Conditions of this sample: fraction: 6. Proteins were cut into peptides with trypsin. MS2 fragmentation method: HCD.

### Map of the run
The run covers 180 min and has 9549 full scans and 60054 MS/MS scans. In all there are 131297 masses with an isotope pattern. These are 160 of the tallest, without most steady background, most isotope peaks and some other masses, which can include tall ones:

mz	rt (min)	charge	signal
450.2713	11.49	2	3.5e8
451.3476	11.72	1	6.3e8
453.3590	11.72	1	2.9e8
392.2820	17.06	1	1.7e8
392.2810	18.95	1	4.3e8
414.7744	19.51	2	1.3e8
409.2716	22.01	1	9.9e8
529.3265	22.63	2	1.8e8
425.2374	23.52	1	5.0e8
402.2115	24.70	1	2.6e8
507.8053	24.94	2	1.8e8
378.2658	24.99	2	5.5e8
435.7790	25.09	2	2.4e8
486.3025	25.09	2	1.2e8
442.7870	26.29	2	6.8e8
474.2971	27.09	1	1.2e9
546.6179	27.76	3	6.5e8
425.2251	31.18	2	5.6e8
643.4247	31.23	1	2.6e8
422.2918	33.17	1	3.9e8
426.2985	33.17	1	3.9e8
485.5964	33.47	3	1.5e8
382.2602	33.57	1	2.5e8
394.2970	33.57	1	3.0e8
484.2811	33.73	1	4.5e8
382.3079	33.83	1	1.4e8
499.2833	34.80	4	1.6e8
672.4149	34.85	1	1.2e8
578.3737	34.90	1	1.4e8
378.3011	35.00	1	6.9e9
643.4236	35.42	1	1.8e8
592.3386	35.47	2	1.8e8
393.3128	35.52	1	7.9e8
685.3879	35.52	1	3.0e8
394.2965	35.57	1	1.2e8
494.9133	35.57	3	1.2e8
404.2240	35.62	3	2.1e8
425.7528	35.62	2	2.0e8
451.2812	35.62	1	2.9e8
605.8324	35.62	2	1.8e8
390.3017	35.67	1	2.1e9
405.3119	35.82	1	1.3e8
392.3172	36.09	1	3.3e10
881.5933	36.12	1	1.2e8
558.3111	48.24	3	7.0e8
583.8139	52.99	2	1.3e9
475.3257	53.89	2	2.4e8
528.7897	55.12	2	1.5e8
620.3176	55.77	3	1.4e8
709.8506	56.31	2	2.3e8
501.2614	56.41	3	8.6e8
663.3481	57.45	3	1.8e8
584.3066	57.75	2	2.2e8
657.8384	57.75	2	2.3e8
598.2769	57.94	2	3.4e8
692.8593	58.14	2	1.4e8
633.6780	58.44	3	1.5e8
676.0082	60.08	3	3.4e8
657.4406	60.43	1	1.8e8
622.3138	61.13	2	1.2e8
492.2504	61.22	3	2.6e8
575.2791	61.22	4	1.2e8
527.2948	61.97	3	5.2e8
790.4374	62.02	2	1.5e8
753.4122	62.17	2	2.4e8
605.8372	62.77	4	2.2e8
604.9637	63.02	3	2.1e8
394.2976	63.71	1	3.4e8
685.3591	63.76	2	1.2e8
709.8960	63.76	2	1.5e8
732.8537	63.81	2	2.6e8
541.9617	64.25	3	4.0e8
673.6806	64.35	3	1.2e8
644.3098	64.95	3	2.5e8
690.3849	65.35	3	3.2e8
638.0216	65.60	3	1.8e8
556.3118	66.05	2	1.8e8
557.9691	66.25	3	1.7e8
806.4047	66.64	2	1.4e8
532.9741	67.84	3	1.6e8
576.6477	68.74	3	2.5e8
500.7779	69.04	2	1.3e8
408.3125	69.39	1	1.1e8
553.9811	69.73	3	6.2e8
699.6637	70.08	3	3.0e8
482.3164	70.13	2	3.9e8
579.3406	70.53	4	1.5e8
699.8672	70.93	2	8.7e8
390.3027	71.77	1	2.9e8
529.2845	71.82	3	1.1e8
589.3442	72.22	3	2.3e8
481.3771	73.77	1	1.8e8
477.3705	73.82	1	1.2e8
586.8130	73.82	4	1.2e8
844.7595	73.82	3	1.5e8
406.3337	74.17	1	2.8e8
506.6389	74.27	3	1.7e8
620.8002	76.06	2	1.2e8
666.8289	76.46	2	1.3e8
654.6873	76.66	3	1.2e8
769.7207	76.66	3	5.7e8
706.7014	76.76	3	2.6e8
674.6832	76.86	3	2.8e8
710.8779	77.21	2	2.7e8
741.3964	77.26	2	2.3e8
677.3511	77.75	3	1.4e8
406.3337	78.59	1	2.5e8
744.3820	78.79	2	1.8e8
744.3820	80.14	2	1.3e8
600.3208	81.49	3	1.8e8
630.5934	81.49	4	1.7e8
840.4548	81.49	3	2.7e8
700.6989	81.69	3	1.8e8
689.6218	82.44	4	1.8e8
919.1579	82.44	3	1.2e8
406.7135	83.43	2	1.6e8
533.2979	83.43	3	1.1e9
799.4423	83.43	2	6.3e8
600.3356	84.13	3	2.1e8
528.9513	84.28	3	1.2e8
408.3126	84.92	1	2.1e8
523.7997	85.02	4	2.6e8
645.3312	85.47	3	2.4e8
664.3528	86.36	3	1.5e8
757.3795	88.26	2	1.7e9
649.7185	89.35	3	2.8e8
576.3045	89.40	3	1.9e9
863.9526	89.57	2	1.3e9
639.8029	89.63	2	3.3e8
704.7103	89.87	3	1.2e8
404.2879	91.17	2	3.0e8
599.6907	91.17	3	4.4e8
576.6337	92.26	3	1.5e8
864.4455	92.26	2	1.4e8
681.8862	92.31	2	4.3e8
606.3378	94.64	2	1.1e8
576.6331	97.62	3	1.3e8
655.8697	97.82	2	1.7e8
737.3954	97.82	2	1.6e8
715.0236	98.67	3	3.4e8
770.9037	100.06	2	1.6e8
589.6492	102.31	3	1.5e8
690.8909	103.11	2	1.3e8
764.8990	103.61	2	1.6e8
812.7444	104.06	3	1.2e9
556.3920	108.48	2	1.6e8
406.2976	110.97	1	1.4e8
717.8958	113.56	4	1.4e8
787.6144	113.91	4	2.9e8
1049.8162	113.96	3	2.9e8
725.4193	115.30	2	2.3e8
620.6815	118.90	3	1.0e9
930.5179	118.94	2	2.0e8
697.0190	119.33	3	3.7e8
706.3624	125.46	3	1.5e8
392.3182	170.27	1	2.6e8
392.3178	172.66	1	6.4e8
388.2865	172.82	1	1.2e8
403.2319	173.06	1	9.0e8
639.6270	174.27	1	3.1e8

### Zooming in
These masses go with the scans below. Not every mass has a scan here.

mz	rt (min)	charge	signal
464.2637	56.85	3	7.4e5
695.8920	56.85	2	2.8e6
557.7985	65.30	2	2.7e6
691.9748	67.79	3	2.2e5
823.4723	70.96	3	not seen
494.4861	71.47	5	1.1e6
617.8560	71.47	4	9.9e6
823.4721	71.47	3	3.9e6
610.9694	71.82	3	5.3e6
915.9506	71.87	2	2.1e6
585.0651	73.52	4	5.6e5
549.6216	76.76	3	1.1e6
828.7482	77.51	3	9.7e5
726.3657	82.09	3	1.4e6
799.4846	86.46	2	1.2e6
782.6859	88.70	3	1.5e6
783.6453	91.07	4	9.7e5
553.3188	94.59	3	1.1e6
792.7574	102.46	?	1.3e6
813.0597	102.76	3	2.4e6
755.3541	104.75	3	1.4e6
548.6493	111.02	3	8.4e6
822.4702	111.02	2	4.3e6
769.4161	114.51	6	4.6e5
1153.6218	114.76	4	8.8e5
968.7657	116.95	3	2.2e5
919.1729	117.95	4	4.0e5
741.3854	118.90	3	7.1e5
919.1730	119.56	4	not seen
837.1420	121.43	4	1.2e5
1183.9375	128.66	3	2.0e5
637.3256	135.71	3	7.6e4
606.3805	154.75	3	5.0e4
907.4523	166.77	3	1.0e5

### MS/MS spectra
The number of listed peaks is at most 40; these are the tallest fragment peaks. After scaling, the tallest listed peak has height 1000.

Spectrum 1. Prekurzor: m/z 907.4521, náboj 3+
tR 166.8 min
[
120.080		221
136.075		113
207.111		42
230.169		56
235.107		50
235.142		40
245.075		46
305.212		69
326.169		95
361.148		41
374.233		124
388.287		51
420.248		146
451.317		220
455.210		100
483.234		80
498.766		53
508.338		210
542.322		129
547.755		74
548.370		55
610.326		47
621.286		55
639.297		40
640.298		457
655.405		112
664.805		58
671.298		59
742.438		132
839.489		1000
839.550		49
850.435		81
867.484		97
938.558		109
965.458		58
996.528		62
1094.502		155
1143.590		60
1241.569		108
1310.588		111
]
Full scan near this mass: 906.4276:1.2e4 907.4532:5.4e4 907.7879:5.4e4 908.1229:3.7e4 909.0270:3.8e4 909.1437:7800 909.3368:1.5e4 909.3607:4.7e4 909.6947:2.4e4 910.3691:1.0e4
Best hit: (tmtpro)-S(ph)PAPLDEFSFGSYVPSFGK(tmtpro)
Conf.: 99%
Other contenders: none close
Peaks accounted for: 839.489 (y5); 640.298 (b3); 120.080 (immonium F); 451.317 (y1); 508.338 (y2); 1094.502 (b7); 420.248 (y5 2+); 742.438 (y4); 542.322 (b3-H3PO4); 136.075 (immonium Y); 655.405 (y3); 1310.588 (b9-H2O); 938.558 (y6); 1241.569 (b8); 455.210 (int. PLDE); 867.484 (b6-H3PO4); 326.169 (int. PLD); 850.435 (b5); 305.212 (whole tag); 996.528 (b7-H3PO4); 1143.590 (b8-H3PO4); 965.458 (b6); 235.107 (int. FS); 245.075 (int. DE); 207.111 (int. FS-CO)

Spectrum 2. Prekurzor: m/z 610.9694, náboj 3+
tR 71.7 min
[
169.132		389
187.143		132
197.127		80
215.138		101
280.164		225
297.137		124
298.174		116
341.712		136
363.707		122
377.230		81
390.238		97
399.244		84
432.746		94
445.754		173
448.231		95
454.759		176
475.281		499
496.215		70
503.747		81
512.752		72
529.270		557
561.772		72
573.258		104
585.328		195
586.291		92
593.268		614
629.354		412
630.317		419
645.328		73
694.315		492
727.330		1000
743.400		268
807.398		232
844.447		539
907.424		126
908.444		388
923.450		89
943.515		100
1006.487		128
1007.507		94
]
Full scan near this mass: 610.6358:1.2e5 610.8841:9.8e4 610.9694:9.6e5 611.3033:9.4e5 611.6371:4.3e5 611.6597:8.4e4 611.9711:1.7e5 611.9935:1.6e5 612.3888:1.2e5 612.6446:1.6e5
Best hit: (tmtpro)-TS(ph)PGPVTITPSSM(ox)R
Conf.: 90%
Other contenders: (tmtpro)-T(ph)SPGPVTITPSSM(ox)R (10%)
The peaks do not settle the modification site.
Peaks accounted for (best match): 727.330 (b4); 593.268 (y5); 529.270 (y5-CH4SO); 844.447 (y8-CH4SO); 475.281 (b2-H3PO4); 694.315 (y6); 630.317 (y6-CH4SO); 629.354 (b4-H3PO4); 169.132 (int. PV-CO); 908.444 (y8); 743.400 (y7-CH4SO); 807.398 (y7); 280.164 (int. PVT-H2O); 187.143 (int. TI-CO); 1006.487 (b7-H2O); 297.137 (y5 2+); 298.174 (int. PVT); 573.258 (b2); 215.138 (int. TI); 943.515 (y9-CH4SO); 1007.507 (y9); 923.450 (b6); 197.127 (int. PV); 496.215 (y4)

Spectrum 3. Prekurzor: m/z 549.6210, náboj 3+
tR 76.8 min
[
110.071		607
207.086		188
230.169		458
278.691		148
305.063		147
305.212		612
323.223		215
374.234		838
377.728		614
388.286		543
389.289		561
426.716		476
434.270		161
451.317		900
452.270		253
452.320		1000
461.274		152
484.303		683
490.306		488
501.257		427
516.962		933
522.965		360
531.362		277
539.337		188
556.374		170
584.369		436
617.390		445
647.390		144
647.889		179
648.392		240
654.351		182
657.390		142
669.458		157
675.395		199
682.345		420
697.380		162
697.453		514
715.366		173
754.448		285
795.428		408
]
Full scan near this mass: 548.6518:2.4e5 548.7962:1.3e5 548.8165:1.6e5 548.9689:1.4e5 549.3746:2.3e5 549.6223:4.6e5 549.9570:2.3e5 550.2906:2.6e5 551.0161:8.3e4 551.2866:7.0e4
Best hit: (tmtpro)-S(ph)PIIHS(ph)PK(tmtpro)
Conf.: 99%
Other contenders: none close
Peaks accounted for: 516.962 (p-H3PO4 3+); 451.317 (y1); 377.728 (y4-H3PO4 2+); 305.212 (whole tag); 110.071 (immonium H); 697.453 (b4-H3PO4); 426.716 (y4 2+); 617.390 (y3-H3PO4); 584.369 (b3-H3PO4); 501.257 (b6-H3PO4 2+); 682.345 (b3); 795.428 (b4); 754.448 (y4-H3PO4); 539.337 (y7-H3PO4 2+); 654.351 (a3); 715.366 (y3); 434.270 (y5-H3PO4 2+); 305.063 (int. HS(ph))

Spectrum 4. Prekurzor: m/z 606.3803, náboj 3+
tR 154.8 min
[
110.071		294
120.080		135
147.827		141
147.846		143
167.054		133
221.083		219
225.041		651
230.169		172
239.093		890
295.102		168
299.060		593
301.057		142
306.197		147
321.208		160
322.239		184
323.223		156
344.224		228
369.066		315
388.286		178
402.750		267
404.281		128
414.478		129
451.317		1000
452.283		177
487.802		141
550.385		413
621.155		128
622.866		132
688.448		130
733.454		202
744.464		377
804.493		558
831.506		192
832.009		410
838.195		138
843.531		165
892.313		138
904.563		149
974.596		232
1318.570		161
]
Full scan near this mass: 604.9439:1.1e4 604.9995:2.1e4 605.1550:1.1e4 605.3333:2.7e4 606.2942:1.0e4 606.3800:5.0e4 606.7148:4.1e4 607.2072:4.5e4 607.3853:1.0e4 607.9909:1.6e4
Best hit: (tmtpro)-VLCLAVAVGHVK(tmtpro)
Conf.: 99%
Other contenders: none close
Peaks accounted for: 451.317 (y1); 804.493 (b5); 550.385 (y2); 744.464 (y4); 110.071 (immonium H); 974.596 (b7); 344.224 (y3 2+); 733.454 (b4); 843.531 (y5); 404.281 (b1)

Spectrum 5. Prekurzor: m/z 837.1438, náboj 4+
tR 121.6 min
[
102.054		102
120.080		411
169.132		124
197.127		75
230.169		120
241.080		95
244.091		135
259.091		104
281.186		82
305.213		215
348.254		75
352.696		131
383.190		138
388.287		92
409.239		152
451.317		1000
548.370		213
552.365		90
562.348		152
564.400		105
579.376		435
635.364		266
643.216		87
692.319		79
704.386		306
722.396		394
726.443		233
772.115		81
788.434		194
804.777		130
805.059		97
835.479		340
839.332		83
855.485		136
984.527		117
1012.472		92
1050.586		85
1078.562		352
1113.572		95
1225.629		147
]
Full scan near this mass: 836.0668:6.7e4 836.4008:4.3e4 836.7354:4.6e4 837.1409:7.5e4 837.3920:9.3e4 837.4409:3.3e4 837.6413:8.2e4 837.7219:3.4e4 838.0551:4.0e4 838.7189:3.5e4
Best hit: (tmtpro)-TTQSLQDFPVADS(ph)EEEAEEEFQK(tmtpro)
Conf.: 99%
Other contenders: none close
Peaks accounted for: 451.317 (y1); 579.376 (y2); 120.080 (immonium F); 722.396 (b4); 1078.562 (b7); 835.479 (b5); 704.386 (b4-H2O); 635.364 (b3); 726.443 (y3); 305.213 (whole tag); 562.348 (y2-NH3); 1225.629 (b8); 383.190 (int. PVAD); 855.485 (y4); 244.091 (int. QD); 169.132 (int. PV-CO); 984.527 (y5); 259.091 (int. EE); 102.054 (immonium E); 1113.572 (y6); 241.080 (int. EE-H2O); 197.127 (int. PV)

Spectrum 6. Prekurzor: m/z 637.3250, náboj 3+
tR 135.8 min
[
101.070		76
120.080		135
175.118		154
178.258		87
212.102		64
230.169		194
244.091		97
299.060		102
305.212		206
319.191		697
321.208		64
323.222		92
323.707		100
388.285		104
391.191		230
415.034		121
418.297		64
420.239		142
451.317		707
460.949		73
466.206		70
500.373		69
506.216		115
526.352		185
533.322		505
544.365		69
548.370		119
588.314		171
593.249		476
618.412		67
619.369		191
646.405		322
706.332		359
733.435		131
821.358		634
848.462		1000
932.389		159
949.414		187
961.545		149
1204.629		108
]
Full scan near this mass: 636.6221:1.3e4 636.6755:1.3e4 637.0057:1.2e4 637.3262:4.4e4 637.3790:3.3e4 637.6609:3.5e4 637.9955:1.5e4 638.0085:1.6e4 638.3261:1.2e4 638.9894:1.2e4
Best hit: (tmtpro)-DLLSDLQDISDSER
Conf.: 99%
Other contenders: none close
Peaks accounted for: 848.462 (b5); 821.358 (y7); 533.322 (b2); 593.249 (y5); 706.332 (y6); 646.405 (b3); 391.191 (y3); 305.212 (whole tag); 949.414 (y8); 932.389 (y8-NH3); 175.118 (y1); 961.545 (b6); 420.239 (b1); 733.435 (b4); 506.216 (y4); 1204.629 (b8); 244.091 (int. QD); 101.070 (immonium Q); 466.206 (y8-H2O 2+); 618.412 (a3)

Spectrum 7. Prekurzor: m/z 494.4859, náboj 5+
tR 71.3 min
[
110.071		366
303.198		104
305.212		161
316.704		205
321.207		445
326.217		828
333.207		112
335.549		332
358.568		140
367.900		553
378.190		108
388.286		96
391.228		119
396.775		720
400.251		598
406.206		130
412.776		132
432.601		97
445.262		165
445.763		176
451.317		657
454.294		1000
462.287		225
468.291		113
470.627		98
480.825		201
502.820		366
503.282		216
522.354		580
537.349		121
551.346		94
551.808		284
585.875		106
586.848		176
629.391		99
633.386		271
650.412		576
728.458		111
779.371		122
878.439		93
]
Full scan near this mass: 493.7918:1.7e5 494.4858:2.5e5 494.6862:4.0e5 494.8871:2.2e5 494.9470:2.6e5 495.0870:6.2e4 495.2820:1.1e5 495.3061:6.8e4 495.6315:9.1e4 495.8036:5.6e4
Best hit: (tmtpro)-SK(tmtpro)T(ph)PPPPPQTVQAK(tmtpro)
Conf.: 95%
Other contenders: none close
Peaks accounted for: 454.294 (b3-H3PO4 2+); 451.317 (y1); 522.354 (y2); 650.412 (y3); 502.820 (b4-H3PO4 2+); 551.808 (b4 2+); 633.386 (y3-NH3); 503.282 (b3 2+); 586.848 (y8 2+); 305.212 (whole tag); 412.776 (b2 2+); 551.346 (b5-H3PO4 2+)

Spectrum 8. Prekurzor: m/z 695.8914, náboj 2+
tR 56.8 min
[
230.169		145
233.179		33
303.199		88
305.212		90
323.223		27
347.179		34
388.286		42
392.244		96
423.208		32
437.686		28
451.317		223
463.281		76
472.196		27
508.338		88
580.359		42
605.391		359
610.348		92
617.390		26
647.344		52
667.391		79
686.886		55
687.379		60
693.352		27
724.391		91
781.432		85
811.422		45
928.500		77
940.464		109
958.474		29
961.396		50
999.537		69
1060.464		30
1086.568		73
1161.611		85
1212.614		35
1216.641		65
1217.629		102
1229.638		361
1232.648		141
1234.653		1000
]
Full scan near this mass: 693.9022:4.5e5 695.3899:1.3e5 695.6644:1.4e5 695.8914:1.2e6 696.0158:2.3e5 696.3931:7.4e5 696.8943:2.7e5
Best hit: (tmtpro)-SAFNSEK(tmtpro)
Conf.: 99%
Other contenders: none close
Peaks accounted for: 451.317 (y1); 940.464 (b6); 392.244 (b1); 610.348 (b3); 724.391 (b4); 305.212 (whole tag); 781.432 (y4); 667.391 (y3); 928.500 (y5); 463.281 (b2); 999.537 (y6); 687.379 (p-NH3 2+); 686.886 (p-H2O 2+); 811.422 (b5); 580.359 (y2)

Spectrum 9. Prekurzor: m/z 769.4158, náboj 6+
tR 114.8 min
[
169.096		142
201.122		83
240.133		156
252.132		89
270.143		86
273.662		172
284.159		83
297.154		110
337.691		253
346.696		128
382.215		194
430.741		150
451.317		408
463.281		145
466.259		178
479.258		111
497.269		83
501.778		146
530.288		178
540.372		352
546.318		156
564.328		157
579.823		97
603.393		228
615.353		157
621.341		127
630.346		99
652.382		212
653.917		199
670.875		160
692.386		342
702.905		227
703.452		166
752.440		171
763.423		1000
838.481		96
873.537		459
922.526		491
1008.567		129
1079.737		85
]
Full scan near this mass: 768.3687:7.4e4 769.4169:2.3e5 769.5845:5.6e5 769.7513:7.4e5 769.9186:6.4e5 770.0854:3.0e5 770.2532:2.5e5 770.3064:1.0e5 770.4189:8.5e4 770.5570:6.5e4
Best hit: (tmtpro)-SATQAPAAGVTVAAATTSTM(ox)STVTVTAPATAVTGS(ph)PVK(tmtpro)K(tmtpro)
Conf.: 85%
Other contenders: other (15%)
Peaks accounted for: 763.423 (b5); 922.526 (y12 2+); 873.537 (y12-H3PO4 2+); 451.317 (y1); 540.372 (y4 2+); 692.386 (b4); 603.393 (y6-H3PO4 2+); 702.905 (y7 2+); 652.382 (y6 2+); 653.917 (y7-H3PO4 2+); 752.440 (y8 2+); 703.452 (y8-H3PO4 2+); 615.353 (y12 3+); 564.328 (b3); 240.133 (int. APA); 546.318 (b3-H2O); 463.281 (b2); 169.096 (int. AP); 1008.567 (y14 2+); 297.154 (int. QAP); 838.481 (y10 2+); 252.132 (int. TAP-H2O); 270.143 (int. TAP); 1079.737 (y4); 497.269 (int. PAAGVT); 201.122 (int. VT)

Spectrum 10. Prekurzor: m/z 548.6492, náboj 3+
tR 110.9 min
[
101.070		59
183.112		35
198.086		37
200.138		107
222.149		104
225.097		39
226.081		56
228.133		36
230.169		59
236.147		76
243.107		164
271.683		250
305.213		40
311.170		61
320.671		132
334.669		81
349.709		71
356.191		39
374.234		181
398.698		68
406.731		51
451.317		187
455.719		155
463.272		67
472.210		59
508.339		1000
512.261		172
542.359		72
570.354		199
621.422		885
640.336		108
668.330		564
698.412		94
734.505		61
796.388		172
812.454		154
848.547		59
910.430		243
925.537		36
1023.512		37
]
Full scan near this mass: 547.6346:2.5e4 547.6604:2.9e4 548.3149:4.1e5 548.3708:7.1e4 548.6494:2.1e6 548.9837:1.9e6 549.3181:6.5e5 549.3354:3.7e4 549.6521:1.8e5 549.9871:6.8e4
Best hit: (tmtpro)-S(ph)PVQNILGK(tmtpro)
Conf.: 99%
Other contenders: none close
Peaks accounted for: 508.339 (y2); 621.422 (y3); 668.330 (b3); 910.430 (b5); 570.354 (b3-H3PO4); 451.317 (y1); 796.388 (b4); 243.107 (int. QN); 812.454 (b5-H3PO4); 640.336 (a3); 200.138 (int. VQ-CO); 698.412 (b4-H3PO4); 734.505 (y4); 472.210 (b1); 101.070 (immonium Q); 848.547 (y5); 305.213 (whole tag); 356.191 (int. QNI); 1023.512 (b6); 925.537 (b6-H3PO4); 228.133 (int. VQ)

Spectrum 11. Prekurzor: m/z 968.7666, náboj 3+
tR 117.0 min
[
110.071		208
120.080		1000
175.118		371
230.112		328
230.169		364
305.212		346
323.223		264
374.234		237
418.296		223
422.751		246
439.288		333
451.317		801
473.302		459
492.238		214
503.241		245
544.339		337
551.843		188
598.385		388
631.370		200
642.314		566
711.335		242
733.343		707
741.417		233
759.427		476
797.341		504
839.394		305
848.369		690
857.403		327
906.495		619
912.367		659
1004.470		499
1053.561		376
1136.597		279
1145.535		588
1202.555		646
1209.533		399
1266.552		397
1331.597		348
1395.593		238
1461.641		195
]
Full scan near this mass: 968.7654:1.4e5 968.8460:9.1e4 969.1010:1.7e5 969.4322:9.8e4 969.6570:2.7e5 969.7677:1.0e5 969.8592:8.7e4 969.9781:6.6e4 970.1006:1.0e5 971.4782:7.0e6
Best hit: (tmtpro)-S(ph)VASQFFTQEEGPSIDGM(ox)TTSER
Conf.: 99%
Other contenders: none close
Peaks accounted for: 120.080 (immonium F); 733.343 (y7-CH4SO); 848.369 (y8-CH4SO); 912.367 (y8); 1202.555 (y12-CH4SO); 906.495 (b6-H3PO4); 1145.535 (y11-CH4SO); 642.314 (b3); 797.341 (y7); 1004.470 (b6); 759.427 (b5-H3PO4); 473.302 (b2-H3PO4); 1209.533 (y11); 1266.552 (y12); 1053.561 (b7-H3PO4); 175.118 (y1); 1331.597 (y13-CH4SO); 305.212 (whole tag); 544.339 (b3-H3PO4); 230.112 (int. TQ); 857.403 (b5); 839.394 (b5-H2O); 711.335 (b4-H2O); 1395.593 (y13); 492.238 (y4); 631.370 (b4-H3PO4)

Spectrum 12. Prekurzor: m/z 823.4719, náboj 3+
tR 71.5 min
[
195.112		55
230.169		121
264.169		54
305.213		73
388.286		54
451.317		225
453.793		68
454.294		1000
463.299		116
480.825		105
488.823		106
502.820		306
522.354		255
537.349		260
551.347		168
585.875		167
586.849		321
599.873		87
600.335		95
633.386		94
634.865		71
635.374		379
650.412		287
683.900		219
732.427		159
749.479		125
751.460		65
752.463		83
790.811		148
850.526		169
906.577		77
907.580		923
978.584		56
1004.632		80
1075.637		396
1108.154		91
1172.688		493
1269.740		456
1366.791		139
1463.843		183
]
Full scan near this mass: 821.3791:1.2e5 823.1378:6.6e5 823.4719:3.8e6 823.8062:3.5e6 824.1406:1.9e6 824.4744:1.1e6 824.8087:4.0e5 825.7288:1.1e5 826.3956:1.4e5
The same neutral mass as scan 7, in a different charge state and at about the same time. Recurring here: that scan's y1, y2, y3 and y8 2+.
Best hit: (tmtpro)-SK(tmtpro)T(ph)PPPPPQTVQAK(tmtpro)
Conf.: 60%
Other contenders: (tmtpro)-S(ph)K(tmtpro)TPPPPPQTVQAK(tmtpro) (35%)
The peaks do not settle the modification site.
Peaks accounted for (best match): 454.294 (b3-H3PO4 2+); 907.580 (b3-H3PO4); 1172.688 (y8); 1269.740 (y9); 1075.637 (y7); 635.374 (y9 2+); 586.849 (y8 2+); 502.820 (b4-H3PO4 2+); 650.412 (y3); 522.354 (y2); 451.317 (y1); 683.900 (y10 2+); 1463.843 (y11); 850.526 (y5); 551.347 (b5-H3PO4 2+); 732.427 (y11 2+); 790.811 (p-H3PO4 3+); 1366.791 (y10); 749.479 (y4); 600.335 (b5 2+); 633.386 (y3-NH3); 599.873 (b6-H3PO4 2+); 1004.632 (b4-H3PO4); 305.213 (whole tag); 978.584 (y6); 195.112 (int. PP)

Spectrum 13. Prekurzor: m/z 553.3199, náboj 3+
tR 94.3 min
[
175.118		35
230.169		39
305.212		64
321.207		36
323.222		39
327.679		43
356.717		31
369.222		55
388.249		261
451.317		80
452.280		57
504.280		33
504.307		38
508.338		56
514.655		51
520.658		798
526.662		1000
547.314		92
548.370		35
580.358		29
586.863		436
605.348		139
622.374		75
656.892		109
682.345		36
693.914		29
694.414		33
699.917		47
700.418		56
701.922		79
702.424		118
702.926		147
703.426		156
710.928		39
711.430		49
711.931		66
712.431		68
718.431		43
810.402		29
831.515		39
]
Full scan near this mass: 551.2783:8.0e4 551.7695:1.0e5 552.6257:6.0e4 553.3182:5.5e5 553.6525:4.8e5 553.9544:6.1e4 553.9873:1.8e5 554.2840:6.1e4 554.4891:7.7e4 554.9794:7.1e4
Best hit: (tmtpro)-T(ph)PVQLLPRPPR
Conf.: 99%
Other contenders: none close
Peaks accounted for: 520.658 (p-H3PO4 3+); 586.863 (y10 2+); 605.348 (y5-NH3); 547.314 (p-H2O 3+); 622.374 (y5); 712.431 (b4-H3PO4); 305.212 (whole tag); 369.222 (y3); 718.431 (y6-NH3); 831.515 (y7-NH3); 682.345 (b3); 175.118 (y1); 810.402 (b4)

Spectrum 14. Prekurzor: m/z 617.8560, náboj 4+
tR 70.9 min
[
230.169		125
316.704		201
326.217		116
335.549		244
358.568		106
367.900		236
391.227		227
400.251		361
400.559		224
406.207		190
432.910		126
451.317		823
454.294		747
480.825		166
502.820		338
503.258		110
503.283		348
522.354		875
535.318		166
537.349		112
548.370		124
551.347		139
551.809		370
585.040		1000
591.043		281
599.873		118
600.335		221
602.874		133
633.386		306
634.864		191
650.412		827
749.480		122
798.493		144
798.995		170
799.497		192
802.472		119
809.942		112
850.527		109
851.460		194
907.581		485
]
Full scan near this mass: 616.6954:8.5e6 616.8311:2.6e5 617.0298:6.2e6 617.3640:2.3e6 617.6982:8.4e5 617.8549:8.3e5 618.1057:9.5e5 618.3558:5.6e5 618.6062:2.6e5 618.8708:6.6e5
Same neutral mass as scan 7, in a different charge state and at about the same time. Recurring here: that scan's b3 2+, b4 2+, y1, y2 and y3.
Best hit: (tmtpro)-SK(tmtpro)T(ph)PPPPPQTVQAK(tmtpro)
Conf.: 70%
Other contenders: (tmtpro)-S(ph)K(tmtpro)TPPPPPQTVQAK(tmtpro) (30%)
The peaks do not settle the modification site.
Peaks accounted for (best match): 522.354 (y2); 650.412 (y3); 451.317 (y1); 454.294 (b3-H3PO4 2+); 907.581 (b3-H3PO4); 551.809 (b4 2+); 503.283 (b3 2+); 502.820 (b4-H3PO4 2+); 633.386 (y3-NH3); 600.335 (b5 2+); 851.460 (b10-H2O 2+); 551.347 (b5-H3PO4 2+); 749.480 (y4); 599.873 (b6-H3PO4 2+); 809.942 (b9 2+); 850.527 (y5)

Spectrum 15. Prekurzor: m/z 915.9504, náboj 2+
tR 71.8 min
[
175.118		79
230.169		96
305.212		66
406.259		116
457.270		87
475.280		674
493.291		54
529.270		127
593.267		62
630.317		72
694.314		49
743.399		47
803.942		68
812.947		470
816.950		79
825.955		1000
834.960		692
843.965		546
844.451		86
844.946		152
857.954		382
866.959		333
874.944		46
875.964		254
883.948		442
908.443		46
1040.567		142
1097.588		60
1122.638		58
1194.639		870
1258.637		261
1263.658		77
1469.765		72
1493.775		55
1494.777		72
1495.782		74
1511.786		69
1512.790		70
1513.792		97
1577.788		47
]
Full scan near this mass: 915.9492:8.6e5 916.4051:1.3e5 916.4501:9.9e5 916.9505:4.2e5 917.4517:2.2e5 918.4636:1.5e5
The same neutral mass as scan 2, in a different charge state and at about the same time. Shared peaks include scan 2's y5, y6 and y8.
Best hit: (tmtpro)-TS(ph)PGPVTITPSSM(ox)R
Conf.: 90%
Other contenders: none close
Peaks accounted for: 1194.639 (y12-CH4SO); 475.280 (b2-H3PO4); 883.948 (p-CH4SO 2+); 866.959 (p-H3PO4 2+); 1258.637 (y12); 1040.567 (y10-CH4SO); 529.270 (y5-CH4SO); 406.259 (b1); 844.451 (y8-CH4SO); 175.118 (y1); 630.317 (y6-CH4SO); 305.212 (whole tag); 593.267 (y5); 1097.588 (y11-CH4SO); 694.314 (y6); 743.399 (y7-CH4SO); 908.443 (y8)

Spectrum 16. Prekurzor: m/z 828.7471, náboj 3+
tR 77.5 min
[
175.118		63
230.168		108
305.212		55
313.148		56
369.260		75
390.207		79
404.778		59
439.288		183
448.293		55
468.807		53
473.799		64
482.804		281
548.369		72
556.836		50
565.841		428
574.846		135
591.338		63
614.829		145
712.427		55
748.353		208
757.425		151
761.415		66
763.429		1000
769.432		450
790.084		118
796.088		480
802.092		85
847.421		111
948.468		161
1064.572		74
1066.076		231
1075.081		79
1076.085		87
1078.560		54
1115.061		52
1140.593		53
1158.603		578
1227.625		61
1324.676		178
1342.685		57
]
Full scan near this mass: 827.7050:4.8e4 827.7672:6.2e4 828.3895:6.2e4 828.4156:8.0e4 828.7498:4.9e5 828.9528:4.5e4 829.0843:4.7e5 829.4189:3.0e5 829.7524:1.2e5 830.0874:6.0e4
Best hit: (tmtpro)-K(tmtpro)ASS(ph)PS(ph)PLTVGTAESQR
Conf.: 70%
Other contenders: (tmtpro)-K(tmtpro)AS(ph)SPS(ph)PLTVGTAESQR (30%)
The peaks do not settle the modification site.
Peaks accounted for (best match): 1158.603 (y11); 796.088 (p-H3PO4 3+); 482.804 (b4-H3PO4 2+); 748.353 (y7); 439.288 (b3-H2O 2+); 1324.676 (y13-H3PO4); 948.468 (y9); 614.829 (b6-H3PO4 2+); 847.421 (y8); 390.207 (y3); 369.260 (b1 2+); 175.118 (y1); 1227.625 (y12-H3PO4); 404.778 (b2 2+); 305.212 (whole tag); 448.293 (b3 2+); 1140.593 (y11-H2O)

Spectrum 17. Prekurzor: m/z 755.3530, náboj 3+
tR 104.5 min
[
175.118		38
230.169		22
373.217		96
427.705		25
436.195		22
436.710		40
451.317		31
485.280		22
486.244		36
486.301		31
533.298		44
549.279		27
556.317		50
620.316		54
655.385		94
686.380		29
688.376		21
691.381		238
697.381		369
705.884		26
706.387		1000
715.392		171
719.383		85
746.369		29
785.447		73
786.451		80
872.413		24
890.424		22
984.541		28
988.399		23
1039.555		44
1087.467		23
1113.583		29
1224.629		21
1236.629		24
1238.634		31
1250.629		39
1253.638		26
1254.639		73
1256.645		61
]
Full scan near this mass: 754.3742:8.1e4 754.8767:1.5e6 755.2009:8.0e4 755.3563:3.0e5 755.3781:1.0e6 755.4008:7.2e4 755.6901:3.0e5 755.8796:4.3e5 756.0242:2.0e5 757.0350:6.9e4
Best hit: (tmtpro)-NNSS(ph)SNVEDTIVALNM(ox)R
Conf.: 35%
Other contenders: (tmtpro)-NNS(ph)SSNVEDTIVALNM(ox)R (25%); (tmtpro)-NNSSS(ph)NVEDTIVALNM(ox)R (25%)
The peaks do not settle the modification site.
Peaks accounted for (best match): 655.385 (y6-CH4SO); 719.383 (y6); 620.316 (y5); 556.317 (y5-CH4SO); 533.298 (b2); 175.118 (y1); 1113.583 (y10-CH4SO); 984.541 (y9-CH4SO); 549.279 (y4); 1087.467 (b7); 988.399 (b6); 436.195 (y3); 485.280 (y4-CH4SO); 890.424 (b6-H3PO4)

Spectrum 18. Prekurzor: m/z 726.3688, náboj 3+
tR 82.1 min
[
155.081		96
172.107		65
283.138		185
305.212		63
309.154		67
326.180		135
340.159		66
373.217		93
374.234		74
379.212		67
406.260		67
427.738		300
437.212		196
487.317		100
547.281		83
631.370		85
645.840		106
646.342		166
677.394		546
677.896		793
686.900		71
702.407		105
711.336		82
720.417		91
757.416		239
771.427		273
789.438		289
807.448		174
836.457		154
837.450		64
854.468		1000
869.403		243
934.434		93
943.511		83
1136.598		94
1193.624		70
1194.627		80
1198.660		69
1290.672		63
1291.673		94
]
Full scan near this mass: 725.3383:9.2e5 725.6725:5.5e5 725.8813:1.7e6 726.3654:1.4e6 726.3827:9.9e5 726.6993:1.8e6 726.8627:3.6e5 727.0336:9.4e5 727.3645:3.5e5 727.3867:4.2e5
Best hit: (tmtpro)-S(ph)IGSASPGPGQPPLSSPTR
Conf.: 80%
Other contenders: (tmtpro)-SIGSAS(ph)PGPGQPPLSSPTR (10%)
The peaks do not settle the modification site.
Peaks accounted for (best match): 854.468 (y8); 427.738 (y8 2+); 789.438 (b6-H3PO4); 869.403 (b6-H2O); 757.416 (y7); 437.212 (int. PGPGQ); 283.138 (int. PGQ); 646.342 (y13 2+ M+1); 836.457 (y8-H2O); 645.840 (y13 2+); 702.407 (b5-H3PO4); 487.317 (b2-H3PO4); 155.081 (int. PG); 1291.673 (y13 M+1); 1136.598 (y11); 373.217 (y3); 631.370 (b4-H3PO4); 547.281 (y5); 943.511 (b8-H3PO4); 711.336 (b4-H2O); 1194.627 (y12 M+1); 1193.624 (y12); 309.154 (int. PGPG); 379.212 (y7 2+); 340.159 (int. GPGQ); 305.212 (whole tag); 1290.672 (y13)

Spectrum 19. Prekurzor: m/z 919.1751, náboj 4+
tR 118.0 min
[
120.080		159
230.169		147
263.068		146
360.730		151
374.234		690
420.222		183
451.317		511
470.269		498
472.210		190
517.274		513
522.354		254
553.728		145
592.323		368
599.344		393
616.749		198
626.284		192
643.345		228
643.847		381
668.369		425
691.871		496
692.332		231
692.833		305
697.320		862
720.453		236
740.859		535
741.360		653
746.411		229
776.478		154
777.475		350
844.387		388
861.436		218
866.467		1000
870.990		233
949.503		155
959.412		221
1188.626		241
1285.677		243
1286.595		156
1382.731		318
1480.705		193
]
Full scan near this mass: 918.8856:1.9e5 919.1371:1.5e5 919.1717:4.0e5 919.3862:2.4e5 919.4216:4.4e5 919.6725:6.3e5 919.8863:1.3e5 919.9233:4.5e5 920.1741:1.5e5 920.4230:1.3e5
Best hit: (tmtpro)-S(ph)PGAFDM(ox)SGVGGSLAESVGSPPPAAT(ph)PTPTPPTR
Conf.: 90%
Other contenders: none close
Peaks accounted for: 866.467 (y8); 697.320 (b4); 741.360 (y14 2+ M+1); 740.859 (y14 2+); 470.269 (y4); 691.871 (y14-H3PO4 2+); 668.369 (y6); 599.344 (b4-H3PO4); 844.387 (b5); 1382.731 (y14-H3PO4); 692.833 (y13 2+ M+1); 1285.677 (y13-H3PO4); 1188.626 (y12-H3PO4); 692.332 (y13 2+); 746.411 (b5-H3PO4); 643.345 (y13-H3PO4 2+); 959.412 (b6); 861.436 (b6-H3PO4); 1480.705 (y14); 626.284 (b3); 472.210 (b1); 120.080 (immonium F); 1286.595 (y12); 949.503 (y9-H3PO4); 263.068 (int. DM(ox))

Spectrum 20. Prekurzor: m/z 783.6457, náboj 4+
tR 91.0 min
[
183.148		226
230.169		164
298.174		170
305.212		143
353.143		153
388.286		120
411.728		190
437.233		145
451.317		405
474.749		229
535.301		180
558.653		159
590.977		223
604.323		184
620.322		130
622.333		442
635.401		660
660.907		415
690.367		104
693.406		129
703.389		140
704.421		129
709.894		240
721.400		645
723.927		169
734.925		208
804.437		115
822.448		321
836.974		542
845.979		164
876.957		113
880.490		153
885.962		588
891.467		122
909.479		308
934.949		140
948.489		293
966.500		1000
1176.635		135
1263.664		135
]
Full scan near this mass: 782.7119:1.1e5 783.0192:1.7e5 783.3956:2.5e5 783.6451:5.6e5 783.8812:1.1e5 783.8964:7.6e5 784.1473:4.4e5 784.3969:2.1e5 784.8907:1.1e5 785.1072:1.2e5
Best hit: (tmtpro)-TESVTSGPLSPEGS(ph)PSK(tmtpro)S(ph)PSK(tmtpro)
Conf.: 90%
Other contenders: none close
Peaks accounted for: 966.500 (b7); 635.401 (y3); 721.400 (b4); 885.962 (y11-H3PO4 2+); 622.333 (b3); 660.907 (y7-H3PO4 2+); 451.317 (y1); 822.448 (b5); 909.479 (b6); 948.489 (b7-H2O); 709.894 (y7 2+); 604.323 (b3-H2O); 535.301 (b2); 298.174 (int. PLS); 305.212 (whole tag); 703.389 (b4-H2O); 934.949 (y11 2+); 1176.635 (b9); 1263.664 (b10); 693.406 (a4); 704.421 (y4-H3PO4); 891.467 (b6-H2O); 804.437 (b5-H2O)

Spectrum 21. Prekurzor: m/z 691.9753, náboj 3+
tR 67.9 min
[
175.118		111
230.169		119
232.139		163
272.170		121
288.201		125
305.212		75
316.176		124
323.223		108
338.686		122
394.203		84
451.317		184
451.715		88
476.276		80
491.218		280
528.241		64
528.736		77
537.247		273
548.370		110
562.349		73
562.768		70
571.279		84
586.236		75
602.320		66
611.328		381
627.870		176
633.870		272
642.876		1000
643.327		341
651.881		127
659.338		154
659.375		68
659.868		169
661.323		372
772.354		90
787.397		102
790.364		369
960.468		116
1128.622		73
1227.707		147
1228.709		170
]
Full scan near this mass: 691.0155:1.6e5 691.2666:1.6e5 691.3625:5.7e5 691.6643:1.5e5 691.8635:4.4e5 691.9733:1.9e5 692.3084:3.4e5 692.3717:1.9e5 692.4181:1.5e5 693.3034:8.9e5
Best hit: (tmtpro)-GGGGS(ph)GQDNGLEGLGSDGR
Conf.: 99%
Other contenders: none close
Peaks accounted for: 661.323 (y7); 790.364 (y8); 491.218 (y5); 232.139 (y2); 659.338 (b6-H3PO4); 960.468 (y10); 175.118 (y1); 787.397 (b7-H3PO4); 772.354 (y8-H2O); 476.276 (b3); 305.212 (whole tag); 602.320 (b5-H3PO4)

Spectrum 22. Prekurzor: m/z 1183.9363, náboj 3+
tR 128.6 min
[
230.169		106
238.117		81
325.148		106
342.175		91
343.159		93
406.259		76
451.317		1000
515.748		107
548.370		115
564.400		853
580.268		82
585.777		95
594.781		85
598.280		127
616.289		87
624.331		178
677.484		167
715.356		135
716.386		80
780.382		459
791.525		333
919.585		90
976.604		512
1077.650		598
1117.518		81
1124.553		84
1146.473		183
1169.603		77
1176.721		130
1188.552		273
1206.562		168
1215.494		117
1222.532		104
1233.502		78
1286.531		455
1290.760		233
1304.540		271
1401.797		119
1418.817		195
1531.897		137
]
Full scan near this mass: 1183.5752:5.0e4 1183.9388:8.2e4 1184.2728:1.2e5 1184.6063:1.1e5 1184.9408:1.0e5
Best hit: (tmtpro)-TAM(ox)SS(ph)PGNSAPSASTTAVIQNVTGQNIIK(tmtpro)
Conf.: 75%
Other contenders: (tmtpro)-TAM(ox)S(ph)SPGNSAPSASTTAVIQNVTGQNIIK(tmtpro) (20%)
The peaks do not settle the modification site.
Peaks accounted for (best match): 451.317 (y1); 564.400 (y2); 1077.650 (y7); 976.604 (y6); 780.382 (b5-H3PO4); 1286.531 (b10-H2O); 791.525 (y4); 1304.540 (b10); 1290.760 (y9); 1418.817 (y10); 1146.473 (b8); 624.331 (b3); 1206.562 (b10-H3PO4); 677.484 (y3); 1531.897 (y11); 1176.721 (y8); 1401.797 (y10-NH3); 1215.494 (b9-H2O); 343.159 (int. SAPS); 342.175 (int. QNV); 919.585 (y5); 1233.502 (b9); 406.259 (b1)

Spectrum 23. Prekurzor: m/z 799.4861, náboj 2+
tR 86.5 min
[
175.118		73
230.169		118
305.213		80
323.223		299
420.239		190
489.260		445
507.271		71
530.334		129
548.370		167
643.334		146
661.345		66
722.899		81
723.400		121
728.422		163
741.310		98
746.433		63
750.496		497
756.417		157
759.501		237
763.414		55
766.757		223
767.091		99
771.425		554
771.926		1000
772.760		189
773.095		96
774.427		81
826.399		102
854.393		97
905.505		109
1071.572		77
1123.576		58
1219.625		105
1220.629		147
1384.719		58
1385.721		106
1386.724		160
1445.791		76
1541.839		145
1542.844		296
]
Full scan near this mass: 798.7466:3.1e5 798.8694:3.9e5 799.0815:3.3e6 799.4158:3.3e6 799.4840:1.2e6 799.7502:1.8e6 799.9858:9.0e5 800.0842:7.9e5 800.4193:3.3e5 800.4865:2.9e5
Best hit: (tmtpro)-RS(ph)PVLLPK(tmtpro)
Conf.: 50%
Other contenders: other (50%)
Peaks accounted for: 750.496 (p-H3PO4 2+); 548.370 (y2); 530.334 (b2-H3PO4); 305.213 (whole tag)

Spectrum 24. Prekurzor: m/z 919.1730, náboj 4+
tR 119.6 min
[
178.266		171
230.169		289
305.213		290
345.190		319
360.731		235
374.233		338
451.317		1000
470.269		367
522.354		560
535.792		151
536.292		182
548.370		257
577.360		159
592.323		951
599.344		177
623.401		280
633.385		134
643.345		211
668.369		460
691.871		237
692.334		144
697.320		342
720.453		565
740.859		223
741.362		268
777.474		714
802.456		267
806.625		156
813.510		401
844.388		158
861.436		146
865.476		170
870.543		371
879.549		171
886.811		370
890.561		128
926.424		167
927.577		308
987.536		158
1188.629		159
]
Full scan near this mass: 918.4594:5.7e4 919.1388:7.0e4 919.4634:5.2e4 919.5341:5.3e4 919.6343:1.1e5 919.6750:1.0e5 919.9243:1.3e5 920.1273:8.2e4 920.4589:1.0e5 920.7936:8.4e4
Best hit: (tmtpro)-S(ph)PGAFDM(ox)SGVGGSLAESVGSPPPAATPT(ph)PTPPTR
Conf.: 30%
Other contenders: (tmtpro)-S(ph)PGAFDM(ox)SGVGGSLAESVGSPPPAAT(ph)PTPTPPTR (30%); other (40%)
The peaks do not settle the modification site.
Peaks accounted for (best match): 668.369 (y6); 470.269 (y4); 697.320 (b4); 305.213 (whole tag); 741.362 (y14 2+ M+1); 691.871 (y14-H3PO4 2+); 740.859 (y14 2+); 643.345 (y13-H3PO4 2+); 599.344 (b4-H3PO4); 1188.629 (y12-H3PO4); 844.388 (b5); 861.436 (b6-H3PO4); 692.334 (y13 2+)

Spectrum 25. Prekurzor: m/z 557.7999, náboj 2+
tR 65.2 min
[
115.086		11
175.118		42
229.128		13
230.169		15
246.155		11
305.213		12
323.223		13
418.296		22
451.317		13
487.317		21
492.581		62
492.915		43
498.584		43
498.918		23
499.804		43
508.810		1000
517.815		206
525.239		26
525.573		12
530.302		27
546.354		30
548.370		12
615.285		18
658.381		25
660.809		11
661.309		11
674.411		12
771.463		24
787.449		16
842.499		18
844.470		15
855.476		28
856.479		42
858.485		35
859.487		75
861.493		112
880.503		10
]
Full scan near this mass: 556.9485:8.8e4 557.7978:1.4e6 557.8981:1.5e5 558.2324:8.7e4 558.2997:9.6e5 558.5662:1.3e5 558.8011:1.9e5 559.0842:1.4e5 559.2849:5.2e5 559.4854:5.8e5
Best hit: (tmtpro)-LS(ph)NGLAR
Conf.: 85%
Other contenders: other (15%)
Peaks accounted for: 508.810 (p-H3PO4 2+); 175.118 (y1); 530.302 (y5); 658.381 (b4-H3PO4); 771.463 (b5-H3PO4); 418.296 (b1); 487.317 (b2-H3PO4); 842.499 (b6-H3PO4); 229.128 (y2-NH3); 305.213 (whole tag); 246.155 (y2)

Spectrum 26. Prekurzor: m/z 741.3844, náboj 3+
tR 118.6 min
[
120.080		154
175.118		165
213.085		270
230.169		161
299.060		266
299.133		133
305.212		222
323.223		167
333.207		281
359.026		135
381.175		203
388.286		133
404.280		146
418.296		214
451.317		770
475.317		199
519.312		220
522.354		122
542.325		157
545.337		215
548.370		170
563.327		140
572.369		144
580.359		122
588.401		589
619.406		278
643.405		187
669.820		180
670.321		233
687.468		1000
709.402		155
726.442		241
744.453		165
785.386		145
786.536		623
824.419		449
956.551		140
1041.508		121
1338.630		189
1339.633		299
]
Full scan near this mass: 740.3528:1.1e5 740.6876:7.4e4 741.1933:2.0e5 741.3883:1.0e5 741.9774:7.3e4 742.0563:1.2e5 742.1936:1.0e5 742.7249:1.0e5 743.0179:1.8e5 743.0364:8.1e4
Best hit: (tmtpro)-LGLVVPSGGPASANQS(ph)IDR
Conf.: 75%
Other contenders: other (25%)
Peaks accounted for: 687.468 (b4); 786.536 (b5); 588.401 (b3); 1339.633 (y14-H3PO4 M+1); 670.321 (y14-H3PO4 2+ M+1); 305.212 (whole tag); 418.296 (b1); 475.317 (b2); 1338.630 (y14-H3PO4); 669.820 (y14-H3PO4 2+); 175.118 (y1); 785.386 (y7-H3PO4); 299.133 (int. PSGG)

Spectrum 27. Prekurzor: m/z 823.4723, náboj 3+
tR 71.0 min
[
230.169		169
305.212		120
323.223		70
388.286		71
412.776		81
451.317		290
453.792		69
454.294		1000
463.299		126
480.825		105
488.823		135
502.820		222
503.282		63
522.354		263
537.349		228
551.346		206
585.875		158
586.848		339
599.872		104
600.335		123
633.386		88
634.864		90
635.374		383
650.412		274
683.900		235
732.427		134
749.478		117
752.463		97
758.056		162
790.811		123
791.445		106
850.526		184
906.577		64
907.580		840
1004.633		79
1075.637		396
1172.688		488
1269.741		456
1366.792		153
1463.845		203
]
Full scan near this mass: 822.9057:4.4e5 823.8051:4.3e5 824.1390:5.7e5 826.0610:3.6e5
The same neutral mass as scan 7, in a different charge state and at about the same time. Shared peaks include scan 7's b2 2+, b3 2+, y1, y2, y3 and y8 2+.
Best hit: (tmtpro)-SK(tmtpro)T(ph)PPPPPQTVQAK(tmtpro)
Conf.: 90%
Other contenders: (tmtpro)-S(ph)K(tmtpro)TPPPPPQTVQAK(tmtpro) (5%)
The peaks do not settle the modification site.
Peaks accounted for (best match): 454.294 (b3-H3PO4 2+); 907.580 (b3-H3PO4); 1172.688 (y8); 1269.741 (y9); 1075.637 (y7); 635.374 (y9 2+); 586.848 (y8 2+); 451.317 (y1); 650.412 (y3); 522.354 (y2); 683.900 (y10 2+); 502.820 (b4-H3PO4 2+); 551.346 (b5-H3PO4 2+); 1463.845 (y11); 850.526 (y5); 1366.792 (y10); 732.427 (y11 2+); 790.811 (p-H3PO4 3+); 600.335 (b5 2+); 305.212 (whole tag); 749.478 (y4); 599.872 (b6-H3PO4 2+); 633.386 (y3-NH3); 412.776 (b2 2+); 1004.633 (b4-H3PO4); 503.282 (b3 2+)

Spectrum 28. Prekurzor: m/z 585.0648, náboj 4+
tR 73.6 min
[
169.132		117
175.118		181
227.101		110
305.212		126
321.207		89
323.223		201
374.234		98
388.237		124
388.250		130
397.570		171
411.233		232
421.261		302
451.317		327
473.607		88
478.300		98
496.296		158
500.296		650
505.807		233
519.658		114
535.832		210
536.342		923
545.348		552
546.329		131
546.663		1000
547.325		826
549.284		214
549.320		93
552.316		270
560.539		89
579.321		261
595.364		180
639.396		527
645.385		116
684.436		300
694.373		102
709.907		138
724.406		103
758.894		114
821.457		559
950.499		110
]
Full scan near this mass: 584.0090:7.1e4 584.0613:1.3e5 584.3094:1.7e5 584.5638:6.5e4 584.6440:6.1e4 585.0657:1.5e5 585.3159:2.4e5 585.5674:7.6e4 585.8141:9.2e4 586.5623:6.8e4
Best hit: (tmtpro)-DTGK(tmtpro)T(ph)PVEPEVAIHR
Conf.: 95%
Other contenders: none close
Peaks accounted for: 547.325 (b5-H3PO4 2+); 821.457 (y7); 505.807 (b4 2+); 411.233 (y7 2+); 175.118 (y1); 595.364 (y5); 496.296 (y4); 709.907 (b8-H3PO4 2+); 305.212 (whole tag); 645.385 (b7-H3PO4 2+); 758.894 (b8 2+); 950.499 (y8); 724.406 (y6); 694.373 (b7 2+)

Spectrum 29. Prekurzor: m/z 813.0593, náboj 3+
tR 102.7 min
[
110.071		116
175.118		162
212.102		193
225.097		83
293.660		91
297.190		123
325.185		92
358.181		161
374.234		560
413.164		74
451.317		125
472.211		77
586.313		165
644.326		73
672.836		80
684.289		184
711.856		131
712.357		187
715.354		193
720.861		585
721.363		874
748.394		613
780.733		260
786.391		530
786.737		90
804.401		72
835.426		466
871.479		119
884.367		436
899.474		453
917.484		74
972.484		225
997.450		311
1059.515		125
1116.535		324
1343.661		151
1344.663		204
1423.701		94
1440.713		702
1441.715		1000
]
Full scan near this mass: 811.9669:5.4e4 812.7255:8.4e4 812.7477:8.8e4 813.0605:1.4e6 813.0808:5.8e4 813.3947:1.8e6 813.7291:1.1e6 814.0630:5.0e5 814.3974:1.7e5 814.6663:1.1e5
Best hit: (tmtpro)-S(ph)PDEALPGGLGSHSPYALER
Conf.: 99%
Other contenders: none close
Peaks accounted for: 1441.715 (y14 M+1); 721.363 (y14 2+ M+1); 1440.713 (y14); 748.394 (y6); 720.861 (y14 2+); 786.391 (b5-H3PO4); 835.426 (y7); 899.474 (b6-H3PO4); 884.367 (b5); 1116.535 (y10); 997.450 (b6); 972.484 (y8); 1344.663 (y13 M+1); 212.102 (int. PGG); 715.354 (b4-H3PO4); 712.357 (y14-H2O 2+ M+1); 684.289 (b3); 586.313 (b3-H3PO4); 175.118 (y1); 1343.661 (y13); 711.856 (y14-H2O 2+); 1059.515 (y9); 110.071 (immonium H); 325.185 (int. LPGG); 225.097 (int. SH); 472.211 (b1); 413.164 (int. PDEA); 804.401 (y16-NH3 2+)

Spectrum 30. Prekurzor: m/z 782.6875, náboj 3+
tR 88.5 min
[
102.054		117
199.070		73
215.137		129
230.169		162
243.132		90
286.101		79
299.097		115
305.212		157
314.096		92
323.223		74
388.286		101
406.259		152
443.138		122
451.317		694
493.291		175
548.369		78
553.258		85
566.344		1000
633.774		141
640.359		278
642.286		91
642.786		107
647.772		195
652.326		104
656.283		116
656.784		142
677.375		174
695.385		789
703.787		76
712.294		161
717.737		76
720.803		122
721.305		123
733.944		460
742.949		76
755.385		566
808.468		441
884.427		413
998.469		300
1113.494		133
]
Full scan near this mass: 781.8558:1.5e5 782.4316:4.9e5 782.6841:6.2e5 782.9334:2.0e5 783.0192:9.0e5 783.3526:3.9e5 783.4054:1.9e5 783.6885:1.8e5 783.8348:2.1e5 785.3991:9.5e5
Best hit: (tmtpro)-TSFDENDS(ph)EELEDK(tmtpro)
Conf.: 99%
Other contenders: none close
Peaks accounted for: 566.344 (y2); 695.385 (y3); 451.317 (y1); 755.385 (b4); 808.468 (y4); 884.427 (b5); 998.469 (b6); 640.359 (b3); 493.291 (b2); 677.375 (y3-H2O); 305.212 (whole tag); 406.259 (b1); 1113.494 (b7); 215.137 (int. EL-CO); 102.054 (immonium E); 243.132 (int. EL)

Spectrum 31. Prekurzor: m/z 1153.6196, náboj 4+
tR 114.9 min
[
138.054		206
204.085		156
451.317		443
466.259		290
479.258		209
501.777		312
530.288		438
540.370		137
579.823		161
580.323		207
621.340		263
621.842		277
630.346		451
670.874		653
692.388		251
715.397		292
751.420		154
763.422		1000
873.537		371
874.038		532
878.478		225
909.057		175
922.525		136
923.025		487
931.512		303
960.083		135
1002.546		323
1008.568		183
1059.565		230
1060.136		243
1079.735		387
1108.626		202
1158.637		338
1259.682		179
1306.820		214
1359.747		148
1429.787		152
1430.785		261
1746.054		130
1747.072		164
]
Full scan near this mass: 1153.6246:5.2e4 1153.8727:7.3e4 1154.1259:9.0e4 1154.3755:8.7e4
Same neutral mass as scan 9, at another charge and at about the same time. The peaks in common include scan 9's b4, b5, y1, y4, y4 2+, y12 2+ and y14 2+.
Best hit: (tmtpro)-SATQAPAAGVTVAAATTSTM(ox)STVTVTAPATAVTGS(ph)PVK(tmtpro)K(tmtpro)
Conf.: 75%
Other contenders: (tmtpro)-SATQAPAAGVTVAAATTSTM(ox)STVTVTAPATAVT(ph)GSPVK(tmtpro)K(tmtpro) (10%); other (15%)
The peaks do not settle the modification site.
Peaks accounted for (best match): 763.422 (b5); 874.038 (y12-H3PO4 2+ M+1); 451.317 (y1); 1079.735 (y4); 873.537 (y12-H3PO4 2+); 1158.637 (b10); 1002.546 (b8); 931.512 (b7); 1430.785 (b13 M+1); 692.388 (b4); 1059.565 (b9); 1306.820 (y7-H3PO4); 1108.626 (y16 2+); 1008.568 (y14 2+); 1259.682 (b11); 909.057 (y13-H3PO4 2+); 1747.072 (y12-H3PO4 M+1); 1429.787 (b13); 540.370 (y4 2+); 922.525 (y12 2+); 1746.054 (y12-H3PO4)

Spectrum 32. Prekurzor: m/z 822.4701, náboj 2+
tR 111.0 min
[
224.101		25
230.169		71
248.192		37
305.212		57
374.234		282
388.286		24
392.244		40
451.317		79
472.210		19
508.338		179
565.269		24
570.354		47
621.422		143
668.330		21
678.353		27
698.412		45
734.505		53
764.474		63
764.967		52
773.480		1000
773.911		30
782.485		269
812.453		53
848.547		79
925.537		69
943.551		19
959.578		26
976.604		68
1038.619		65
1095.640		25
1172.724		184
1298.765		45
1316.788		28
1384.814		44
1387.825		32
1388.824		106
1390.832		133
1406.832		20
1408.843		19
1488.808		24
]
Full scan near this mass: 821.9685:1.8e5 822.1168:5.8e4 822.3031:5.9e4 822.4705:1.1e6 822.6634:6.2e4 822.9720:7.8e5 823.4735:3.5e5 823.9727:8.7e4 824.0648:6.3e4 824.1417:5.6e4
The same neutral mass as scan 10, at another charge and at about the same time. Shared peaks include that scan's b1, b3, y1, y2, y3, y4 and y5.
Best hit: (tmtpro)-S(ph)PVQNILGK(tmtpro)
Conf.: 99%
Other contenders: none close
Peaks accounted for: 773.480 (p-H3PO4 2+); 1172.724 (y8); 508.338 (y2); 621.422 (y3); 451.317 (y1); 848.547 (y5); 925.537 (b6-H3PO4); 976.604 (y6); 1038.619 (b7-H3PO4); 305.212 (whole tag); 734.505 (y4); 812.453 (b5-H3PO4); 570.354 (b3-H3PO4); 698.412 (b4-H3PO4); 959.578 (y6-NH3); 1095.640 (b8-H3PO4); 668.330 (b3); 472.210 (b1)

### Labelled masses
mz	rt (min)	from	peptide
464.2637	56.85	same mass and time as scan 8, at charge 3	(tmtpro)-SAFNSEK(tmtpro)
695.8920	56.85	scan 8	(tmtpro)-SAFNSEK(tmtpro)
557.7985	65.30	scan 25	(tmtpro)-LS(ph)NGLAR
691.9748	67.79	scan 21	(tmtpro)-GGGGS(ph)GQDNGLEGLGSDGR
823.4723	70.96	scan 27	(tmtpro)-SK(tmtpro)T(ph)PPPPPQTVQAK(tmtpro) (site uncertain)
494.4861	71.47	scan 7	(tmtpro)-SK(tmtpro)T(ph)PPPPPQTVQAK(tmtpro)
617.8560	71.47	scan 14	(tmtpro)-SK(tmtpro)T(ph)PPPPPQTVQAK(tmtpro) (site uncertain)
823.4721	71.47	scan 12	(tmtpro)-SK(tmtpro)T(ph)PPPPPQTVQAK(tmtpro) (site uncertain)
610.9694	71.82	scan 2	(tmtpro)-TS(ph)PGPVTITPSSM(ox)R (site uncertain)
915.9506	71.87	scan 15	(tmtpro)-TS(ph)PGPVTITPSSM(ox)R
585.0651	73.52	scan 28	(tmtpro)-DTGK(tmtpro)T(ph)PVEPEVAIHR
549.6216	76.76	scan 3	(tmtpro)-S(ph)PIIHS(ph)PK(tmtpro)
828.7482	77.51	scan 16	(tmtpro)-K(tmtpro)ASS(ph)PS(ph)PLTVGTAESQR (site uncertain)
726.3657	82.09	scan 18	(tmtpro)-S(ph)IGSASPGPGQPPLSSPTR (site uncertain)
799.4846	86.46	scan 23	(tmtpro)-RS(ph)PVLLPK(tmtpro) (uncertain)
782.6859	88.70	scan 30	(tmtpro)-TSFDENDS(ph)EELEDK(tmtpro)
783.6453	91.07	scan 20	(tmtpro)-TESVTSGPLSPEGS(ph)PSK(tmtpro)S(ph)PSK(tmtpro)
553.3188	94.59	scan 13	(tmtpro)-T(ph)PVQLLPRPPR
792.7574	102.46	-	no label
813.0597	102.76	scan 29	(tmtpro)-S(ph)PDEALPGGLGSHSPYALER
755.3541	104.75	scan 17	(tmtpro)-NNSS(ph)SNVEDTIVALNM(ox)R (site uncertain)
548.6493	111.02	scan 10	(tmtpro)-S(ph)PVQNILGK(tmtpro)
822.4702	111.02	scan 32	(tmtpro)-S(ph)PVQNILGK(tmtpro)
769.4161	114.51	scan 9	(tmtpro)-SATQAPAAGVTVAAATTSTM(ox)STVTVTAPATAVTGS(ph)PVK(tmtpro)K(tmtpro)
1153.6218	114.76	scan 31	(tmtpro)-SATQAPAAGVTVAAATTSTM(ox)STVTVTAPATAVTGS(ph)PVK(tmtpro)K(tmtpro) (site uncertain)
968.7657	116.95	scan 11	(tmtpro)-S(ph)VASQFFTQEEGPSIDGM(ox)TTSER
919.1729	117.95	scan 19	(tmtpro)-S(ph)PGAFDM(ox)SGVGGSLAESVGSPPPAAT(ph)PTPTPPTR
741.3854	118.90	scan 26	(tmtpro)-LGLVVPSGGPASANQS(ph)IDR (uncertain)
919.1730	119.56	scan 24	(tmtpro)-S(ph)PGAFDM(ox)SGVGGSLAESVGSPPPAATPT(ph)PTPPTR (only a guess)
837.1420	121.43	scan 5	(tmtpro)-TTQSLQDFPVADS(ph)EEEAEEEFQK(tmtpro)
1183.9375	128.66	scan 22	(tmtpro)-TAM(ox)SS(ph)PGNSAPSASTTAVIQNVTGQNIIK(tmtpro) (site uncertain)
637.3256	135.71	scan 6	(tmtpro)-DLLSDLQDISDSER
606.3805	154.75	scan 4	(tmtpro)-VLCLAVAVGHVK(tmtpro)
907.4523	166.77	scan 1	(tmtpro)-S(ph)PAPLDEFSFGSYVPSFGK(tmtpro)